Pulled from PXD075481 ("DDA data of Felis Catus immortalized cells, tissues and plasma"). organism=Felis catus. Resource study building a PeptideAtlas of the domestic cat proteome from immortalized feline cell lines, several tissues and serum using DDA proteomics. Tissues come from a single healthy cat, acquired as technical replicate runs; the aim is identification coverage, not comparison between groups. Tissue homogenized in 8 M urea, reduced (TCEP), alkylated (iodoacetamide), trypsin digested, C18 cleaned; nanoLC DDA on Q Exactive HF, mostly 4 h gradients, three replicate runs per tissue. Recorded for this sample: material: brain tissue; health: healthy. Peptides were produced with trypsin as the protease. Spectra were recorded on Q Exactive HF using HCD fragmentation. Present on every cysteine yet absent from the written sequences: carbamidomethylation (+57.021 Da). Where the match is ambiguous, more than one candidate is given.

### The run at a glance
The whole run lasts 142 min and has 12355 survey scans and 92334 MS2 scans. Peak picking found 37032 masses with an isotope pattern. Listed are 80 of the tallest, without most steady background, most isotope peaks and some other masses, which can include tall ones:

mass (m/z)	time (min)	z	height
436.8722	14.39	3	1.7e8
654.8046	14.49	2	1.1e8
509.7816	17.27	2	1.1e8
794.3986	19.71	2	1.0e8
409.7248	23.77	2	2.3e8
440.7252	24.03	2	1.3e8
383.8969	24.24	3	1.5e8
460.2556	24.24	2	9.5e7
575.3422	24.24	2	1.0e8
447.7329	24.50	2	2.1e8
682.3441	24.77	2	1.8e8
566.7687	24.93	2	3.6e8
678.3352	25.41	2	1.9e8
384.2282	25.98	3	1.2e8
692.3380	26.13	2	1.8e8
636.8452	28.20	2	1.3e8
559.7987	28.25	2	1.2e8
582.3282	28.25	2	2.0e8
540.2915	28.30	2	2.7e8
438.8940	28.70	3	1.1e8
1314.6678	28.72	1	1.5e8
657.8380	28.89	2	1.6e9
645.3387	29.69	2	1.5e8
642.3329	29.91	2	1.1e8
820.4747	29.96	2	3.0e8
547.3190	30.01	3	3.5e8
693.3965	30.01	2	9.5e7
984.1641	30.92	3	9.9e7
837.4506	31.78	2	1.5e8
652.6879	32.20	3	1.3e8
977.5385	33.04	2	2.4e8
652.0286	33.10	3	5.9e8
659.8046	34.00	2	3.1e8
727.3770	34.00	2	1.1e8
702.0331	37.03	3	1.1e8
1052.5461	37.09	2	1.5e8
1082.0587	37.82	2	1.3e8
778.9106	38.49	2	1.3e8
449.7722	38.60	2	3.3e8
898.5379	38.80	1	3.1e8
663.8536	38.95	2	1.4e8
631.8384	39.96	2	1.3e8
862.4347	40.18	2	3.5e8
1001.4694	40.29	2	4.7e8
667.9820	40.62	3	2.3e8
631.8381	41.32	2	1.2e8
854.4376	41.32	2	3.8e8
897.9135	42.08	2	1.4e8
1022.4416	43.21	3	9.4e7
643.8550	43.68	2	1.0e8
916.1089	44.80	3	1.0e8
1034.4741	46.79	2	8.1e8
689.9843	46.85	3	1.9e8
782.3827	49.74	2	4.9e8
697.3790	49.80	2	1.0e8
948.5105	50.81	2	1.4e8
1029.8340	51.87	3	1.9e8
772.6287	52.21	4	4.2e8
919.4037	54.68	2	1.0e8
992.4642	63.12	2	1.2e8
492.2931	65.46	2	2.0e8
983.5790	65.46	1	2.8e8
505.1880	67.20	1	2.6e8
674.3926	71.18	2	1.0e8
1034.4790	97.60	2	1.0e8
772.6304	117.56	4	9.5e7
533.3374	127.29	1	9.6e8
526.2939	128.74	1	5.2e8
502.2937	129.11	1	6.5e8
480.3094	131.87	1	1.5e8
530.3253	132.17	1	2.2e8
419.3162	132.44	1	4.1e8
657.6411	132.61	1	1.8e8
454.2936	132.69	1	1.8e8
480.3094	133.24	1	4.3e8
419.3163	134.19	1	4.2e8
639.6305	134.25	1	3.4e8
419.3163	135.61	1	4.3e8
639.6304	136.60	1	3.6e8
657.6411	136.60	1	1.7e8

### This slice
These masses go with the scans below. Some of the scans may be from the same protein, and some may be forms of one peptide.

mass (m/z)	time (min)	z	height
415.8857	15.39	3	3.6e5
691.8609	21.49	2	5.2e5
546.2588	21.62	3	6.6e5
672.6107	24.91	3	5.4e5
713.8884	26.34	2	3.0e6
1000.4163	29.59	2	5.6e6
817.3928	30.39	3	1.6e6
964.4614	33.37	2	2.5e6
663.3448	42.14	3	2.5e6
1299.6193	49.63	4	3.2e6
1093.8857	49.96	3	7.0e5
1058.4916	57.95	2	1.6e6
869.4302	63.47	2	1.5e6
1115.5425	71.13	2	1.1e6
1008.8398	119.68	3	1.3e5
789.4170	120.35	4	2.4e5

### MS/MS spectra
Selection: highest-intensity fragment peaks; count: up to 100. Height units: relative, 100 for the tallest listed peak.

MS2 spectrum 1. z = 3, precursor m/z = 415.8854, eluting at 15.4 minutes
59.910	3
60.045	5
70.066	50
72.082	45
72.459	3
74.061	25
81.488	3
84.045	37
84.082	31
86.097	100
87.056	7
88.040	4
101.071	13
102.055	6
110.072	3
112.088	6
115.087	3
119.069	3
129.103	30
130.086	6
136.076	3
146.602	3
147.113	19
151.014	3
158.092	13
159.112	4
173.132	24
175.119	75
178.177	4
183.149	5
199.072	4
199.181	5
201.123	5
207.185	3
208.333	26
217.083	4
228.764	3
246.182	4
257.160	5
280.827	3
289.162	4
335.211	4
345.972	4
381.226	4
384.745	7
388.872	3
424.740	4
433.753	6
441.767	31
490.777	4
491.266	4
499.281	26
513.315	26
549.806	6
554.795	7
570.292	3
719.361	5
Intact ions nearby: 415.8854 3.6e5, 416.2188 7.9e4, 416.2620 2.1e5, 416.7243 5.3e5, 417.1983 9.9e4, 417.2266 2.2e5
Best hit: M(+15.99)TDNVRPLQR (very high)
Protein: Carbonic anhydrase (CA4, A0ABI7XS31)
Fragment annotation: {"86.10": "immonium L/I", "175.12": "y(1)", "70.07": "immonium P", "72.08": "immonium V", "84.05": "immonium Q-NH3", "441.77": "y(7)(2+)", "499.28": "y(8)(2+)", "513.32": "y(4)", "74.06": "immonium T", "158.09": "y(1)-NH3", "101.07": "immonium Q", "384.75": "y(6)(2+)", "87.06": "immonium N", "549.81": "y(9)(2+)", "112.09": "immonium R-NH3", "257.16": "y(4)(2+)", "88.04": "immonium D", "335.21": "y(5)(2+)", "199.07": "internal-TD-H2O", "217.08": "internal-TD"}

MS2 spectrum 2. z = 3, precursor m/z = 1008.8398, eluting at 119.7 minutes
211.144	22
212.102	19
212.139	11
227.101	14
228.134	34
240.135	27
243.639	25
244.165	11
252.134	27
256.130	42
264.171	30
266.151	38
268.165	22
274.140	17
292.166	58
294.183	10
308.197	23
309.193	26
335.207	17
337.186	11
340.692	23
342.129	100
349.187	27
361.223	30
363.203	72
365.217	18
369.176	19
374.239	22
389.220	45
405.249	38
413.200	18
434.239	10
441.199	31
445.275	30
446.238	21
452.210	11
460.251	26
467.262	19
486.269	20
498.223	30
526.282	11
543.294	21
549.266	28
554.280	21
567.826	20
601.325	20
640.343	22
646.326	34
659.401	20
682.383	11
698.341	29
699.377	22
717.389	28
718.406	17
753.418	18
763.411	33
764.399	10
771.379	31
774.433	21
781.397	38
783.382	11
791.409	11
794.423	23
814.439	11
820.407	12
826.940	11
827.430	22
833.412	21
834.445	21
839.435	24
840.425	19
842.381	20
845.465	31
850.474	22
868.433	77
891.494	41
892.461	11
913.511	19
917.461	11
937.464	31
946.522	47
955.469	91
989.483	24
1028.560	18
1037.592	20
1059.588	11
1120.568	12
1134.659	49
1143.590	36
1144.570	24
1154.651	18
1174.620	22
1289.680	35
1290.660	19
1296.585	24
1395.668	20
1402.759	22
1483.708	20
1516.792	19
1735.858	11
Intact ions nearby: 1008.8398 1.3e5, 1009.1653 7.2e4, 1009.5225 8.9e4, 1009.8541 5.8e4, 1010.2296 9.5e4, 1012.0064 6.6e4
Best hit: KEPVGDESIPEDVLNLDDLTADTLANLK (very high)
Protein: serine--tRNA ligase (SARS1, A0ABI7ZLF4)
Fragment annotation: {"342.13": "internal-PED", "955.47": "b(9)", "868.43": "b(16)(2+)", "946.52": "y(9)", "1289.68": "y(12)", "441.20": "internal-PEDV", "937.46": "b(9)-H2O", "845.47": "y(8)", "445.28": "y(4)", "698.34": "b(13)(2+)", "240.14": "b(2)-H2O", "1296.59": "b(12)", "374.24": "y(3)", "1174.62": "y(11)", "1402.76": "y(13)", "554.28": "internal-PEDVL", "774.43": "y(7)", "659.40": "y(6)", "1395.67": "b(13)", "842.38": "b(8)", "369.18": "b(7)-H2O(2+)", "1516.79": "y(14)", "337.19": "b(3)-H2O", "1059.59": "y(10)", "1735.86": "b(16)"}

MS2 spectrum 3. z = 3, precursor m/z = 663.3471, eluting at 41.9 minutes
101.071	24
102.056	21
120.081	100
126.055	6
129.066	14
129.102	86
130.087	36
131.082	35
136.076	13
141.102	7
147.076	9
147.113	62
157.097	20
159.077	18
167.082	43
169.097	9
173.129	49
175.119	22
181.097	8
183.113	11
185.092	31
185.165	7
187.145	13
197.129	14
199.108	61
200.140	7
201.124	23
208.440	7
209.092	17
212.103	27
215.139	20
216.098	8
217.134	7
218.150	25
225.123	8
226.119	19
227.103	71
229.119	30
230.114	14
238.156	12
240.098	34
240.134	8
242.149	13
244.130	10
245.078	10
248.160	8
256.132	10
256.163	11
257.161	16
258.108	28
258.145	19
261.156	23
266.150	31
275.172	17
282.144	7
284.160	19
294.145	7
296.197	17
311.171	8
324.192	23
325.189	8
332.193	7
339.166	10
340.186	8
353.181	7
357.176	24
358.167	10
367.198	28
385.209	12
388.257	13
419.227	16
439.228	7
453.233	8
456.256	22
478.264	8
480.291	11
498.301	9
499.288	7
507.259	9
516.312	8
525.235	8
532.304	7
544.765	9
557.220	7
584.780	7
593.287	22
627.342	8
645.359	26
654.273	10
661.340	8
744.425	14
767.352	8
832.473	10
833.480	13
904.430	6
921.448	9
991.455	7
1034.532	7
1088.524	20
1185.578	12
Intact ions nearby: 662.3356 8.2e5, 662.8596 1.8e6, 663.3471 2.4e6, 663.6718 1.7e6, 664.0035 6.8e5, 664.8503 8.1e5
Best hit: SAPSVTLFPPSNEELSANK (very high)
Protein: Ig lambda variable (A0A291NHC2)
Fragment annotation: {"120.08": "immonium F", "129.10": "y(1)-H2O", "147.11": "y(1)", "130.09": "y(1)-NH3", "131.08": "y(2)(2+)", "266.15": "internal-PSV-H2O", "645.36": "internal-PSVTLF", "261.16": "y(2)", "593.29": "y(11)(2+)", "102.06": "immonium E", "1088.52": "y(10)", "284.16": "internal-PSV", "258.15": "y(5)-NH3(2+)", "159.08": "b(2)", "419.23": "y(4)", "385.21": "internal-PSVT", "1185.58": "y(11)", "256.13": "b(3)", "654.27": "internal-PPSNEE", "244.13": "y(2)-NH3", "544.77": "y(10)(2+)", "532.30": "y(5)", "584.78": "y(11)-NH3(2+)", "332.19": "y(3)", "282.14": "internal-PPS", "557.22": "internal-PSNEE", "904.43": "y(8)"}

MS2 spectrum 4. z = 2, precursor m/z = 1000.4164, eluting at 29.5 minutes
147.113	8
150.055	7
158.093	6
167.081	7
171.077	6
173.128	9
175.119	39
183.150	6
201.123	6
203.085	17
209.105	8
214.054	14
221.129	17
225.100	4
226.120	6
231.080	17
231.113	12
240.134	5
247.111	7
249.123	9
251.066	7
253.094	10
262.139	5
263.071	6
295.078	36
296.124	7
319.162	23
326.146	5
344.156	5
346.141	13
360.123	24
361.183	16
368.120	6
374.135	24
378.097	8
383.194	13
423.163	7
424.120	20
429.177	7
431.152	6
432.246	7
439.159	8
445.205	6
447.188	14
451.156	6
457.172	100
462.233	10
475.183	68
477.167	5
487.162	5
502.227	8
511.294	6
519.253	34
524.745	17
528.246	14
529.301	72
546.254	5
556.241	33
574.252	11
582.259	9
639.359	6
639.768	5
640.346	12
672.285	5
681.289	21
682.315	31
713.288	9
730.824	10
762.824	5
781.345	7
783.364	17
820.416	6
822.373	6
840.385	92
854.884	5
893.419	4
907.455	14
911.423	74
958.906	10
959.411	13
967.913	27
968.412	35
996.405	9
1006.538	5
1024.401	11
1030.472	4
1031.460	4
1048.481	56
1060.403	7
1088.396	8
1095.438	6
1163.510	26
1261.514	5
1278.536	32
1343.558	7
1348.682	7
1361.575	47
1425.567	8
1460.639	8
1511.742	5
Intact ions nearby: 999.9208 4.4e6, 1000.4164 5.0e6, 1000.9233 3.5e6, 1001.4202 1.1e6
Best hit: QDFTVMDDHAGTYGTGER (very high)
Protein: Microtubule-associated protein (MAPT, A0ABI7XER1)
Fragment annotation: {"840.39": "y(8)", "911.42": "y(9)", "475.18": "b(4)-NH3", "1048.48": "y(10)", "175.12": "y(1)", "519.25": "y(5)", "1278.54": "y(12)", "682.32": "y(6)", "1163.51": "y(11)", "374.14": "b(3)-NH3", "783.36": "y(7)", "524.75": "y(10)(2+)", "361.18": "y(3)", "447.19": "internal-TVMD", "346.14": "internal-VMD", "574.25": "b(5)-NH3", "462.23": "y(4)", "582.26": "y(11)(2+)", "502.23": "y(5)-NH3", "439.16": "internal-DDHA", "158.09": "y(1)-NH3", "822.37": "y(8)-H2O", "445.21": "y(4)-NH3", "368.12": "internal-DDH", "344.16": "y(3)-NH3", "639.77": "y(12)(2+)", "1261.51": "y(12)-NH3", "1030.47": "y(10)-H2O", "1031.46": "y(10)-NH3", "893.42": "y(9)-H2O"}

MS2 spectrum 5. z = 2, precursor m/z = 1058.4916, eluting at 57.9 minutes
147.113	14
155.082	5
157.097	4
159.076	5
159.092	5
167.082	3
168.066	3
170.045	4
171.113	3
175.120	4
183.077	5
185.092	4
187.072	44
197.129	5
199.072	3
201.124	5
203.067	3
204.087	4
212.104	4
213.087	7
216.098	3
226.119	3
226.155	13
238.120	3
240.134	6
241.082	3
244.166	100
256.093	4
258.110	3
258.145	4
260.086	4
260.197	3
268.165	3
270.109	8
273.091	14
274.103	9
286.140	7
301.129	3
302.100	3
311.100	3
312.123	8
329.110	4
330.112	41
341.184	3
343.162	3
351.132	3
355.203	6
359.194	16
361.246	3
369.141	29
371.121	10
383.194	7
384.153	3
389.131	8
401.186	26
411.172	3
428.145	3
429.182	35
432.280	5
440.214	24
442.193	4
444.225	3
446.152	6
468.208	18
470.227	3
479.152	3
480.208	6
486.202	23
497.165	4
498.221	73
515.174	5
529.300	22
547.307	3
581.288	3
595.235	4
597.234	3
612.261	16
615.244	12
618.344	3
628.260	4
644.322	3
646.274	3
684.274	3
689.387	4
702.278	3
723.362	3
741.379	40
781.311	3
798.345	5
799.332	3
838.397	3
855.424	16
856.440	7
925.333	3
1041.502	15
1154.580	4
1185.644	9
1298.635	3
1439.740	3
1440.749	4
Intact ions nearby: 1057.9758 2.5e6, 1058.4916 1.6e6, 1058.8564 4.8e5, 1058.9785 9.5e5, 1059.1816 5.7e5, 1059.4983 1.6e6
Best hit: CIGVGESDGSIWNPDGIDPK (very high)
Protein: Glutamate dehydrogenase 1, mitochondrial (GLUD1, A0ABI7WMV6)
Fragment annotation: {"244.17": "y(2)", "498.22": "internal-PDGID", "741.38": "y(7)", "529.30": "y(5)", "359.19": "y(3)", "855.42": "y(8)", "1041.50": "y(9)", "147.11": "y(1)", "226.16": "y(2)-H2O", "274.10": "internal-GES", "270.11": "internal-PDG", "389.13": "internal-GESD", "286.14": "internal-VGE", "383.19": "internal-PDGI", "240.13": "internal-GSI-H2O", "159.09": "immonium W", "256.09": "internal-GES-H2O", "260.09": "internal-SDG", "258.15": "internal-GSI", "1154.58": "y(10)", "1298.64": "y(12)", "341.18": "y(3)-H2O", "723.36": "y(7)-H2O", "384.15": "internal-NPDG", "644.32": "y(6)", "444.23": "internal-GSIW", "838.40": "y(8)-NH3", "343.16": "internal-GVGE"}

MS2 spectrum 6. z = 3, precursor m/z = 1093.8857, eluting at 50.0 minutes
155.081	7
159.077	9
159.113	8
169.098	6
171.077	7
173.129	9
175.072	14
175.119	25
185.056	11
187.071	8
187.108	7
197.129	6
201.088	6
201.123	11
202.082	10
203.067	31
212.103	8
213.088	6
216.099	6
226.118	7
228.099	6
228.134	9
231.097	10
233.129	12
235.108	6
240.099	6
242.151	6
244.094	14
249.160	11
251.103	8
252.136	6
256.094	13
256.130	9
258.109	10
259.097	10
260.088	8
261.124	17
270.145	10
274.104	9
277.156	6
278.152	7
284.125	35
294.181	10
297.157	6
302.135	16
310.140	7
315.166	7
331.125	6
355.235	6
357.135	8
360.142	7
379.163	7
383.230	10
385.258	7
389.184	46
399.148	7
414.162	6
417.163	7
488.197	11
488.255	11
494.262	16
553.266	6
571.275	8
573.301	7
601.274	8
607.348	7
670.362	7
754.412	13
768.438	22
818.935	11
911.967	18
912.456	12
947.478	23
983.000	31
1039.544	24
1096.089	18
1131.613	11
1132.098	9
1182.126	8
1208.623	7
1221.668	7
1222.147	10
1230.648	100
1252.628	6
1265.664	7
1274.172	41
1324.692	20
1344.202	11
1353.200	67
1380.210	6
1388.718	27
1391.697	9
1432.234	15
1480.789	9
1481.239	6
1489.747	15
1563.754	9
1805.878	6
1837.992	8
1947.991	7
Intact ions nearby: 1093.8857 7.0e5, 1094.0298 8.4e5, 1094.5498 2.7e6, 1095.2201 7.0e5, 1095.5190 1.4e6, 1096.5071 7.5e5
Best hit: DSVDSAGTSPTALLAAGEEVGAGGAGGGRPGAGTPLR (very high)
Protein: Tumor protein p63 regulated 1 like (A0ABI8AM20)
Fragment annotation: {"1230.65": "y(28)(2+)", "1353.20": "y(31)(2+)", "1274.17": "y(29)(2+)", "284.13": "b(3)-H2O", "983.00": "y(23)(2+)", "203.07": "b(2)", "1388.72": "y(32)(2+)", "175.12": "y(1)", "1039.54": "y(24)(2+)", "947.48": "y(22)(2+)", "768.44": "y(8)", "1324.69": "y(30)(2+)", "1096.09": "y(25)(2+)", "911.97": "y(21)(2+)", "302.14": "b(3)", "1432.23": "y(33)(2+)", "1489.75": "y(34)(2+)", "175.07": "a(2)", "754.41": "y(18)(2+)", "256.09": "internal-DSA-H2O", "1131.61": "y(26)(2+)", "818.94": "y(19)(2+)", "1344.20": "y(31)-H2O(2+)", "185.06": "b(2)-H2O", "270.15": "internal-PTA", "258.11": "internal-AGE", "383.23": "internal-PTAL", "1222.15": "y(28)-NH3(2+)", "228.13": "internal-VGA", "1391.70": "y(17)-NH3", "159.08": "internal-SA", "274.10": "internal-DSA", "256.13": "internal-GTP", "187.07": "internal-GE", "159.11": "internal-SV-CO", "1182.13": "y(27)(2+)", "385.26": "y(3)", "187.11": "internal-SV", "1265.66": "y(29)-NH3(2+)", "1221.67": "y(28)-H2O(2+)", "417.16": "b(4)", "399.15": "b(4)-H2O", "1947.99": "y(23)-NH3", "226.12": "internal-PGA", "155.08": "internal-PG", "169.10": "internal-SV-H2O", "331.13": "internal-DSAG", "1481.24": "y(34)-NH3(2+)", "252.14": "internal-PTA-H2O", "216.10": "internal-SAG", "1805.88": "y(21)-NH3", "240.10": "internal-AGE-H2O", "1380.21": "y(32)-NH3(2+)"}

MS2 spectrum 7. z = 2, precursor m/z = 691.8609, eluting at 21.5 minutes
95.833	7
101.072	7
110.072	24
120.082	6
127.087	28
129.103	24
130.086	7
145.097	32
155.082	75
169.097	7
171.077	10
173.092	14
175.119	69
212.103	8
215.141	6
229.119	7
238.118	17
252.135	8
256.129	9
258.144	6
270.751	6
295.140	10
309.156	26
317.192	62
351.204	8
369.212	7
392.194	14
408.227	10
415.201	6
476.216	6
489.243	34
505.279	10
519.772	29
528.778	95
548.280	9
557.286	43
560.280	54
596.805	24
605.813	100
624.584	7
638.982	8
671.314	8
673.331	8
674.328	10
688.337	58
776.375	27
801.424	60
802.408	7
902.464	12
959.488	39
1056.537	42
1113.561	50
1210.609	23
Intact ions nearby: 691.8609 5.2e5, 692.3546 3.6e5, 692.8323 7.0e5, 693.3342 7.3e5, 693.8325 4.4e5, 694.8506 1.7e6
Best hit: TAPGPGTLQAGDAAR (very high)
Protein: MARVEL domain-containing protein (SYNGR3, A0ABI7W8W2)
Fragment annotation: {"605.81": "y(13)(2+)", "528.78": "y(11)(2+)", "155.08": "b(2)-H2O", "175.12": "y(1)", "317.19": "y(3)", "801.42": "y(8)", "688.34": "y(7)", "560.28": "y(6)", "1113.56": "y(12)", "557.29": "y(12)(2+)", "1056.54": "y(11)", "959.49": "y(10)", "489.24": "y(5)", "145.10": "a(2)", "519.77": "y(11)-H2O(2+)", "309.16": "b(4)-H2O", "596.81": "y(13)-H2O(2+)", "1210.61": "y(13)", "238.12": "internal-PGT-H2O", "173.09": "b(2)", "902.46": "y(9)", "256.13": "internal-PGT", "548.28": "y(12)-H2O(2+)", "252.14": "b(3)-H2O", "212.10": "internal-GPG", "671.31": "y(7)-NH3", "101.07": "immonium Q", "169.10": "internal-AP", "369.21": "internal-PGTL", "415.20": "y(4)-NH3", "215.14": "internal-TL"}

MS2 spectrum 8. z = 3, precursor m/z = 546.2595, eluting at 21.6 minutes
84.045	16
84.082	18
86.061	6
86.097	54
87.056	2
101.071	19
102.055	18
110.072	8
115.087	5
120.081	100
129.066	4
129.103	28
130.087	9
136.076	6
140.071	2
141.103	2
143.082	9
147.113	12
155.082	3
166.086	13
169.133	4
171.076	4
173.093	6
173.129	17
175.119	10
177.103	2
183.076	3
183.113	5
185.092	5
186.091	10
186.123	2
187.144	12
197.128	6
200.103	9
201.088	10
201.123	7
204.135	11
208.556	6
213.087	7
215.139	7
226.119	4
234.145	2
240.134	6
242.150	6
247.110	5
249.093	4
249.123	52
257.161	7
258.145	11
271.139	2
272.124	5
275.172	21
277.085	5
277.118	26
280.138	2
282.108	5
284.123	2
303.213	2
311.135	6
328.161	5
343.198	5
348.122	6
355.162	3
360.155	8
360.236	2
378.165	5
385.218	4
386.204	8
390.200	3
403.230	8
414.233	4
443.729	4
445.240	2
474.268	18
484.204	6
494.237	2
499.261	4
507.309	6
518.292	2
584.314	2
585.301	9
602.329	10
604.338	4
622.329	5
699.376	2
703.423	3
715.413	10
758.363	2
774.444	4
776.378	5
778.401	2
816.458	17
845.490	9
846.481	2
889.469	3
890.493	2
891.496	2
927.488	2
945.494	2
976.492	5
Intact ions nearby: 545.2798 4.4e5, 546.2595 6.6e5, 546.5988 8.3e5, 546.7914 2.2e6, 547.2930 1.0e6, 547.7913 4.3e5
Best hit: M(+15.99)EAAEISLEEKDQK (very high)
Protein: Myocardial zonula adherens protein (MYZAP, A0ABI7Y0X4)
Fragment annotation: {"86.10": "immonium L/I", "129.10": "y(1)-H2O", "275.17": "y(2)", "101.07": "immonium Q", "102.06": "immonium E", "84.08": "immonium K-NH3", "84.05": "immonium E-H2O", "147.11": "y(1)", "258.15": "y(2)-NH3", "130.09": "y(1)-NH3", "257.16": "y(2)-H2O", "213.09": "b(2)-CH4SO", "484.20": "b(5)-CH4SO", "348.12": "b(3)", "776.38": "y(6)", "277.09": "b(2)", "976.49": "y(8)", "249.09": "a(2)", "355.16": "b(4)-CH4SO", "889.47": "y(7)", "390.20": "y(3)", "518.29": "y(4)", "284.12": "b(3)-CH4SO", "758.36": "y(6)-H2O"}
Further peaks fit a co-eluting peptide: FETLQAQAGK [z=2] - y(2) 204.14, b(2) 277.12, b(3) 378.17, y(4) 403.23, y(5) 474.27, y(6) 602.33, y(7) 715.41, y(8) 816.46, y(9) 945.49

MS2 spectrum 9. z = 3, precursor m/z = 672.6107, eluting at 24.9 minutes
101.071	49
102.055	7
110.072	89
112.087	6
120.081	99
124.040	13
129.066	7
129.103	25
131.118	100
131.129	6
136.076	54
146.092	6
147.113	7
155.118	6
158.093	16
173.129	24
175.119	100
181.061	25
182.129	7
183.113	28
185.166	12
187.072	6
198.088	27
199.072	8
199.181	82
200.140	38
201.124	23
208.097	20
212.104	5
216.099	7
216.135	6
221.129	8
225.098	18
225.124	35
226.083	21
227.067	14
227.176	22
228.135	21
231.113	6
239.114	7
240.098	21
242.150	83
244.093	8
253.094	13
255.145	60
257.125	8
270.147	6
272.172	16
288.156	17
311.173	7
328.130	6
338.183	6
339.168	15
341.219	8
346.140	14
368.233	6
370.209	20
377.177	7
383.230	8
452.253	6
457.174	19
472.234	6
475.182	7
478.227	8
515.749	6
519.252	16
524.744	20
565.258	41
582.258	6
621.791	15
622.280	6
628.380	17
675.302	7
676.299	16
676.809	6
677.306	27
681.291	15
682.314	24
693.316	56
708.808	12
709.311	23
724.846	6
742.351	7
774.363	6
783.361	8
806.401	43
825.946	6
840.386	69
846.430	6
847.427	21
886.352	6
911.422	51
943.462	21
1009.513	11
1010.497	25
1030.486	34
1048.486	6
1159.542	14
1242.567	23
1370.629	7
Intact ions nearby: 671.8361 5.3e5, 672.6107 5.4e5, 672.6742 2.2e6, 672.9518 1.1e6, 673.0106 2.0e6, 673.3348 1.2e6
Relative to scan 4, the neutral mass is about 15.99 Da heavier. The peaks in common include scan 4's y(5), y(6), y(7), y(8), y(9), y(10), y(10)(2+) and y(11)(2+).
Best hit: QDFTVM(+15.99)DDHAGTYGTGER (very high)
Protein: Microtubule-associated protein (MAPT, A0ABI7XER1)
Fragment annotation: {"175.12": "y(1)", "120.08": "immonium F", "110.07": "immonium H", "840.39": "y(8)", "136.08": "immonium Y", "911.42": "y(9)", "101.07": "a(1)", "682.31": "y(6)", "226.08": "b(2)-H2O", "524.74": "y(10)(2+)", "158.09": "y(1)-NH3", "519.25": "y(5)", "227.07": "b(2)-NH3", "244.09": "b(2)", "783.36": "y(7)", "475.18": "b(4)-NH3", "216.10": "a(2)", "102.06": "immonium E", "582.26": "y(11)(2+)", "1048.49": "y(10)", "112.09": "immonium R-NH3"}
Further peaks fit a co-eluting peptide: LQQVLQM(+15.99)ESHIQSTSDR [z=3] - b(2) 242.15, b(3) 370.21, y(3) 377.18, y(4) 478.23, y(5) 565.26, y(6) 693.32, y(7) 806.40, y(8) 943.46, y(9) 1030.49, y(10) 1159.54

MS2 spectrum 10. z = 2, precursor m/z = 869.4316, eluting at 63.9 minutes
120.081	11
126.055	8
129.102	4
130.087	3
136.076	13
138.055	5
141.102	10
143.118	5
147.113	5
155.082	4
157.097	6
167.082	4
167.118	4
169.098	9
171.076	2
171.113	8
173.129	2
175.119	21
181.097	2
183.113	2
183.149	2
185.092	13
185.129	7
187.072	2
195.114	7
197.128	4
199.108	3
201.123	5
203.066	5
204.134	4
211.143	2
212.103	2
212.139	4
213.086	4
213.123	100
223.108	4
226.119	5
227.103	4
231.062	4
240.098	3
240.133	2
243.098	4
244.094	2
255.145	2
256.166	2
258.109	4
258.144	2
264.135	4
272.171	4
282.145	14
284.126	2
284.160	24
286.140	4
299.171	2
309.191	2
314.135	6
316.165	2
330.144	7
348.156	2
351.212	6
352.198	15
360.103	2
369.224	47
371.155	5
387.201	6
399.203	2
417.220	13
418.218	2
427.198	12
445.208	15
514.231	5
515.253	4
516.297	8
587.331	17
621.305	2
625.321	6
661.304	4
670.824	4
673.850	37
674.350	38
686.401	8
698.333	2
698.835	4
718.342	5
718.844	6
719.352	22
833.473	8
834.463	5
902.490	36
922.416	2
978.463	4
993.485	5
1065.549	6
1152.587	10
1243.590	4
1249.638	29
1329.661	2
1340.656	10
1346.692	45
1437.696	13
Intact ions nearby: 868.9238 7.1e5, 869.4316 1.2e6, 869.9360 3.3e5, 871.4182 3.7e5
Best hit: not identified

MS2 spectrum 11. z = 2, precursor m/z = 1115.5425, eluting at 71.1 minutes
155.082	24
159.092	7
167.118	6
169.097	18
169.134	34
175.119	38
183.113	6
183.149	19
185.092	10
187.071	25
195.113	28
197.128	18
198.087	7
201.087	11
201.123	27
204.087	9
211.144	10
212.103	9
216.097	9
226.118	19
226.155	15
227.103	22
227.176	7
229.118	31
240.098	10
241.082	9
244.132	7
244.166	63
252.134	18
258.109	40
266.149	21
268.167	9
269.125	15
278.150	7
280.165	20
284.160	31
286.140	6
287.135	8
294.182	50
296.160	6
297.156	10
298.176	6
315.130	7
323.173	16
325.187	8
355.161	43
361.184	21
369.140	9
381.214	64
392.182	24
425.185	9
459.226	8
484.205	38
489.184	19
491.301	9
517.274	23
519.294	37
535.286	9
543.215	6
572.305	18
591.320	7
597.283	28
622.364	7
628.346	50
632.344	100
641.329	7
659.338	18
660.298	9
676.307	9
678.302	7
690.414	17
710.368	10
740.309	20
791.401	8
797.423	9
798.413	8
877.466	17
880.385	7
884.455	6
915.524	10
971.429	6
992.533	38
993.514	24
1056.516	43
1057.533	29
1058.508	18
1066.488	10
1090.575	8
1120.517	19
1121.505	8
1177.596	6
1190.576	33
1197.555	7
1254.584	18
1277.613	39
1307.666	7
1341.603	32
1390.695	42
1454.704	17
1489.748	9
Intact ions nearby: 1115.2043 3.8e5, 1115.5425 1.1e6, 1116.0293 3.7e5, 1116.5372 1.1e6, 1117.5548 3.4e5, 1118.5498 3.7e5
Best hit: unknown
Part of the spectrum fits: DLYANTVLSGGTTM(+15.99)YPGIADR [z=2] - y(1) 175.12, b(2) 229.12, y(3) 361.18, b(3) 392.18, y(6) 628.35, y(7) 791.40, y(11) 1197.56, y(12) 1254.58, y(13) 1341.60, y(14) 1454.70

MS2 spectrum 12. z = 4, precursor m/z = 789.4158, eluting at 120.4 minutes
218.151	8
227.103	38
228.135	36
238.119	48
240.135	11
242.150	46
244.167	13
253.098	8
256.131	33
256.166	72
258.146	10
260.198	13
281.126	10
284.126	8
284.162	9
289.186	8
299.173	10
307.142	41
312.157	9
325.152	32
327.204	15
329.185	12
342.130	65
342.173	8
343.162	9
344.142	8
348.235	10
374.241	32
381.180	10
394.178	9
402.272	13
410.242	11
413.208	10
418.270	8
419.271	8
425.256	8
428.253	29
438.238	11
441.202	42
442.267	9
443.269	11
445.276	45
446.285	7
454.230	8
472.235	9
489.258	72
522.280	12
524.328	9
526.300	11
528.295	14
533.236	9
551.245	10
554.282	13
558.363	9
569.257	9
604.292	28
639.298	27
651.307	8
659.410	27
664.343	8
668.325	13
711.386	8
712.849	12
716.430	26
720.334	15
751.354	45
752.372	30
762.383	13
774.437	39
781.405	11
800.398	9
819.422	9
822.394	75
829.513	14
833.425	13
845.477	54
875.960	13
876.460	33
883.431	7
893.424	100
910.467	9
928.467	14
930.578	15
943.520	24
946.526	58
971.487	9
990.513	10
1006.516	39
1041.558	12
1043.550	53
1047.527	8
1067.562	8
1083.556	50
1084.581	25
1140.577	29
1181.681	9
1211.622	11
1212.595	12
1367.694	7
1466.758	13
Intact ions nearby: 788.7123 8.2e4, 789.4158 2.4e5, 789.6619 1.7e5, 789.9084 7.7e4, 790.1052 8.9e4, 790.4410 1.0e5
Best hit: KKEPVGDESIPEDVLNLDDLTADTLANLK picked at isotope +2 (high)
Protein: serine--tRNA ligase (SARS1, A0ABI7ZLF4)
Fragment annotation: {"342.13": "internal-PED", "946.53": "y(9)", "845.48": "y(8)", "242.15": "b(4)(2+)", "445.28": "y(4)", "441.20": "internal-PEDV", "774.44": "y(7)", "876.46": "b(16)(2+) M+1", "374.24": "y(3)", "428.25": "y(4)-NH3", "659.41": "y(6)", "327.20": "internal-VLN", "260.20": "y(2)", "762.38": "b(14)(2+)", "875.96": "b(16)(2+)", "554.28": "internal-PEDVL", "668.33": "internal-PEDVLN", "712.85": "b(13)(2+)", "299.17": "internal-LAN", "343.16": "internal-NLD", "558.36": "y(5)", "1047.53": "b(19)(2+)"}

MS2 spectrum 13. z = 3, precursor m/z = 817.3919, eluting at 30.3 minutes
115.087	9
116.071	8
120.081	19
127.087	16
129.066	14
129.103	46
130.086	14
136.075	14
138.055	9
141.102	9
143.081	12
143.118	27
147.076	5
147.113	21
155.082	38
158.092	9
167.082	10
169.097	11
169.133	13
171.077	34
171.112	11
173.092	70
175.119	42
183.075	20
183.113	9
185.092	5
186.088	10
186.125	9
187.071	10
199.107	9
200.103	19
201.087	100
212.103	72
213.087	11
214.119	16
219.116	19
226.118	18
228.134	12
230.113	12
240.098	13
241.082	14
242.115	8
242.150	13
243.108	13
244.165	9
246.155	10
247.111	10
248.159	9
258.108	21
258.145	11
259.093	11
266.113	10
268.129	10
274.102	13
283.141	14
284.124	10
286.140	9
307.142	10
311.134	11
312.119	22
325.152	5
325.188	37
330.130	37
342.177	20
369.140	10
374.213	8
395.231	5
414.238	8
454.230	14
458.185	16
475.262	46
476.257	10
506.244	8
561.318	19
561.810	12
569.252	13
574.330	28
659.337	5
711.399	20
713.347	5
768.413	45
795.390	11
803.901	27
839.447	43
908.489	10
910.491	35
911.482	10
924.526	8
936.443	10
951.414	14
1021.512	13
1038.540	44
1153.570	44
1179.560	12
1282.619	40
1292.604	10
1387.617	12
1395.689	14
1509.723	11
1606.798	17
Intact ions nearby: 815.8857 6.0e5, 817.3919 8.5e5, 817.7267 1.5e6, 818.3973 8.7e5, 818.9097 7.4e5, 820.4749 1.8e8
Best hit: AEEAGIGDTPNLEDQAAGHVTQAR (very high)
Protein: Microtubule-associated protein (MAPT, A0ABI7XER1)
Fragment annotation: {"201.09": "b(2)", "212.10": "internal-PN", "173.09": "a(2)", "475.26": "y(4)", "768.41": "y(7)", "1153.57": "y(11)", "1038.54": "y(10)", "839.45": "y(8)", "175.12": "y(1)", "1282.62": "y(12)", "330.13": "b(3)", "325.19": "internal-PNL", "910.49": "y(9)", "574.33": "y(5)", "143.12": "internal-GI-CO", "803.90": "y(15)(2+)", "312.12": "b(3)-H2O", "258.11": "internal-EAG", "183.08": "b(2)-H2O", "711.40": "y(6)", "200.10": "internal-QA", "1606.80": "y(15)", "458.19": "b(5)", "241.08": "internal-EE-H2O", "129.07": "internal-AG", "454.23": "internal-PNLE", "1395.69": "y(13)", "242.15": "internal-AGI", "1021.51": "y(10)-NH3", "240.10": "internal-EAG-H2O", "569.25": "internal-PNLED", "274.10": "internal-GDT", "230.11": "internal-TQ", "143.08": "internal-AA", "228.13": "internal-NL", "171.11": "internal-GI", "259.09": "internal-EE", "1509.72": "y(14)", "795.39": "y(15)-NH3(2+)", "246.16": "y(2)", "286.14": "internal-IGD", "158.09": "y(1)-NH3", "199.11": "internal-TP", "115.09": "internal-AA-CO", "374.21": "y(3)"}

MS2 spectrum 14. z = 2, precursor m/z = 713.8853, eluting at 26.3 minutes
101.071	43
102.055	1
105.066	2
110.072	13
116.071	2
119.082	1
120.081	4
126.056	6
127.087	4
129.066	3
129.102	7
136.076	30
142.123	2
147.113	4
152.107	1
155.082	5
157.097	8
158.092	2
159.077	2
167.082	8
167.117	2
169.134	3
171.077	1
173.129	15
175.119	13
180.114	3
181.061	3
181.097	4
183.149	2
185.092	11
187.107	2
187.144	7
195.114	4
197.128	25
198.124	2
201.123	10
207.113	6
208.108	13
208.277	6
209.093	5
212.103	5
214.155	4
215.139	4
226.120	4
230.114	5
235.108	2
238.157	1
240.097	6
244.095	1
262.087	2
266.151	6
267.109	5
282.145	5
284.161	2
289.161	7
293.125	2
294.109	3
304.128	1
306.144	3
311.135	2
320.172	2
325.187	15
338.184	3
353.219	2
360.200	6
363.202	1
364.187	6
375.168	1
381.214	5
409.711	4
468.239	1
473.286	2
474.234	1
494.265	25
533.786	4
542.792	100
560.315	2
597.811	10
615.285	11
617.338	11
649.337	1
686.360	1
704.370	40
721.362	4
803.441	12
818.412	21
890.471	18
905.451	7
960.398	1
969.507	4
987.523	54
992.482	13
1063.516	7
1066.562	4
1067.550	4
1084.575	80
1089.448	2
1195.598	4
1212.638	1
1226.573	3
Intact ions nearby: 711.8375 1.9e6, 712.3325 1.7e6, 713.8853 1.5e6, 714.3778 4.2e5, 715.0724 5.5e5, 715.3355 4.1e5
Best hit: LTQPPSVSGSLGQR (very high)
Protein: Ig lambda variable (A0A291NHC2)
Fragment annotation: {"542.79": "y(11)(2+)", "1084.58": "y(11)", "987.52": "y(10)", "101.07": "immonium Q", "704.37": "y(7)", "197.13": "b(2)-H2O", "494.27": "y(10)(2+)", "890.47": "y(9)", "173.13": "internal-SL-CO", "325.19": "b(3)-H2O", "175.12": "y(1)", "803.44": "y(8)", "617.34": "y(6)", "185.09": "internal-PS", "597.81": "y(12)-H2O(2+)", "201.12": "internal-SL", "157.10": "internal-PS-CO", "167.08": "internal-PS-H2O", "187.14": "a(2)", "266.15": "internal-PSV-H2O", "360.20": "y(3)", "212.10": "internal-TQ-H2O", "230.11": "internal-TQ", "381.21": "internal-PPSV", "282.15": "internal-PPS", "215.14": "b(2)", "195.11": "internal-PP", "533.79": "y(11)-H2O(2+)", "1067.55": "y(11)-NH3", "1066.56": "y(11)-H2O", "226.12": "internal-QP", "969.51": "y(10)-H2O", "284.16": "internal-PSV", "473.29": "y(4)", "560.32": "y(5)", "187.11": "internal-SV", "167.12": "internal-PP-CO", "158.09": "y(1)-NH3", "198.12": "internal-QP-CO", "686.36": "y(7)-H2O", "1212.64": "y(12)"}

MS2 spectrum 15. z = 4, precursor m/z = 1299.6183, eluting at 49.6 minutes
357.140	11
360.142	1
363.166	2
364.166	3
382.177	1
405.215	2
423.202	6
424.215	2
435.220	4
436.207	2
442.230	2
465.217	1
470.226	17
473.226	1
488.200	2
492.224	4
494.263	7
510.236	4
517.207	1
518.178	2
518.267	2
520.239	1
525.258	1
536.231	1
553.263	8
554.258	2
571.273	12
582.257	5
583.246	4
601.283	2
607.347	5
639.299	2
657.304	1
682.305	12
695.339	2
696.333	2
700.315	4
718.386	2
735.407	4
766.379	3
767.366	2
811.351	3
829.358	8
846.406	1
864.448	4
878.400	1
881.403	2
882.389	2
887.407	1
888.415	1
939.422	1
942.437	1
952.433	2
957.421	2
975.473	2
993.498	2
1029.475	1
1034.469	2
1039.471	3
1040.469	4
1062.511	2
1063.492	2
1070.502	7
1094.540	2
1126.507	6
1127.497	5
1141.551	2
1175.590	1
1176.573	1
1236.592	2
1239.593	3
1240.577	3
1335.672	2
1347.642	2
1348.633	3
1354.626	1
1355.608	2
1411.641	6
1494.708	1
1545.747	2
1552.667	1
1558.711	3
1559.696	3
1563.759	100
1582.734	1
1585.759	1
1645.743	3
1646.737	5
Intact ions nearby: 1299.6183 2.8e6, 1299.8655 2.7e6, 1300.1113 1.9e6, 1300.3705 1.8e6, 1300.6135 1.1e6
Best hit: unknown

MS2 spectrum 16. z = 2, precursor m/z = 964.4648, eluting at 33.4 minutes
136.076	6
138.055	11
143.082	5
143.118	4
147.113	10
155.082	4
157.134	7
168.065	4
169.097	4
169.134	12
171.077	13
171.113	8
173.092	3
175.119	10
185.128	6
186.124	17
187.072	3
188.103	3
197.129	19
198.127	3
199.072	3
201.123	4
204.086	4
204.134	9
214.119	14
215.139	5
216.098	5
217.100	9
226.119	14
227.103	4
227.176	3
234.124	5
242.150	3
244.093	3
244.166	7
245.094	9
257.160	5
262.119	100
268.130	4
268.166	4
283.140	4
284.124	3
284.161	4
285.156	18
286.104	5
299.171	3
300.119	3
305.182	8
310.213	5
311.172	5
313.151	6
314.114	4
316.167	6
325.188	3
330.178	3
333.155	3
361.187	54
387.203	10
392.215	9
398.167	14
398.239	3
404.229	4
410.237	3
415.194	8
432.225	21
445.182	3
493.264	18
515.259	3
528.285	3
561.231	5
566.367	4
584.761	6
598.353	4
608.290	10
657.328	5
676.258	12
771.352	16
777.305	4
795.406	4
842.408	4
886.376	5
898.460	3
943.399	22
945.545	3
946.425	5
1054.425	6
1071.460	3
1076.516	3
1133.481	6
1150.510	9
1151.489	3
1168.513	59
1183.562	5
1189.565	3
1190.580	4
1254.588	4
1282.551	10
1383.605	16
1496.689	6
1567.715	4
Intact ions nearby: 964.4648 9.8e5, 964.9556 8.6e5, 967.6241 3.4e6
Best hit: FNVAITNPQGDYDTSTGK (very high)
Protein: C1q domain-containing protein (C1QC, A0ABI7YIW5)
Fragment annotation: {"262.12": "b(2)", "1168.51": "y(11)", "361.19": "b(3)", "943.40": "y(9)", "432.23": "b(4)", "197.13": "internal-IT-H2O", "285.16": "internal-NVA", "493.26": "y(5)", "186.12": "y(2)-H2O", "771.35": "y(7)", "1383.61": "y(13)", "214.12": "internal-NV", "226.12": "internal-PQ", "398.17": "internal-PQGD", "676.26": "internal-PQGDYD", "608.29": "y(6)", "1282.55": "y(12)", "147.11": "y(1)", "245.09": "b(2)-NH3", "392.22": "y(4)", "204.13": "y(2)", "1150.51": "y(11)-H2O", "305.18": "y(3)", "415.19": "b(4)-NH3", "171.11": "internal-VA", "157.13": "internal-AI-CO", "584.76": "y(11)(2+)", "136.08": "immonium Y", "313.15": "internal-TNP", "1496.69": "y(14)", "185.13": "internal-AI", "1054.43": "y(10)-NH3", "215.14": "internal-IT", "216.10": "internal-TN", "234.12": "a(2)", "886.38": "y(8)", "561.23": "internal-PQGDY", "143.12": "internal-VA-CO", "404.23": "a(4)", "283.14": "internal-PQG", "1567.72": "y(15)", "1151.49": "y(11)-NH3", "528.29": "b(5)-NH3", "1071.46": "y(10)", "188.10": "internal-TN-CO", "398.24": "internal-NVAI"}

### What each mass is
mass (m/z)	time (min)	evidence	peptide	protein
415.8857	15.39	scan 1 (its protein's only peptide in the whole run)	M(+15.99)TDNVRPLQR	CA4 (rests on one peptide)
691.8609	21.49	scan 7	TAPGPGTLQAGDAAR	SYNGR3
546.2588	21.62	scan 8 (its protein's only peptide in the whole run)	M(+15.99)EAAEISLEEKDQK	MYZAP (rests on one peptide)
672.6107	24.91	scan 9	QDFTVM(+15.99)DDHAGTYGTGER	MAPT
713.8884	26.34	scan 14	LTQPPSVSGSLGQR	Ig lambda variable (A0A291NHC2)
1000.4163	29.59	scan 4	QDFTVMDDHAGTYGTGER	MAPT
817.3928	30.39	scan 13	AEEAGIGDTPNLEDQAAGHVTQAR	MAPT
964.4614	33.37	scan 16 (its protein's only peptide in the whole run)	FNVAITNPQGDYDTSTGK	C1QC (rests on one peptide)
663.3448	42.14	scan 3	SAPSVTLFPPSNEELSANK	Ig lambda variable (A0A291NHC2)
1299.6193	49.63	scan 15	unknown	-
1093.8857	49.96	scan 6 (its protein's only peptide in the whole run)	DSVDSAGTSPTALLAAGEEVGAGGAGGGRPGAGTPLR	Tumor protein p63 regulated 1 like (A0ABI8AM20) (rests on one peptide)
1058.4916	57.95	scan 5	CIGVGESDGSIWNPDGIDPK	GLUD1
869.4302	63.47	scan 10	unknown	-
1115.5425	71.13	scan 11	unknown	-
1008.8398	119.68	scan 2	KEPVGDESIPEDVLNLDDLTADTLANLK	SARS1
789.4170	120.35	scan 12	KKEPVGDESIPEDVLNLDDLTADTLANLK picked at isotope +2	SARS1

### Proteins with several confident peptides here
- Scans 2 and 12: 2 peptides of serine--tRNA ligase (SARS1, A0ABI7ZLF4). These scans cover residues 70-98 of its 536 residues.
- Scans 3 and 14: 2 peptides of Ig lambda variable (A0A291NHC2). These scans cover residues 23-36 and 134-152 of its 191 residues.
- Scans 4, 9 and 13: 2 peptides of Microtubule-associated protein (MAPT, A0ABI7XER1). These scans cover residues 6-23 and 106-129 of its 446 residues.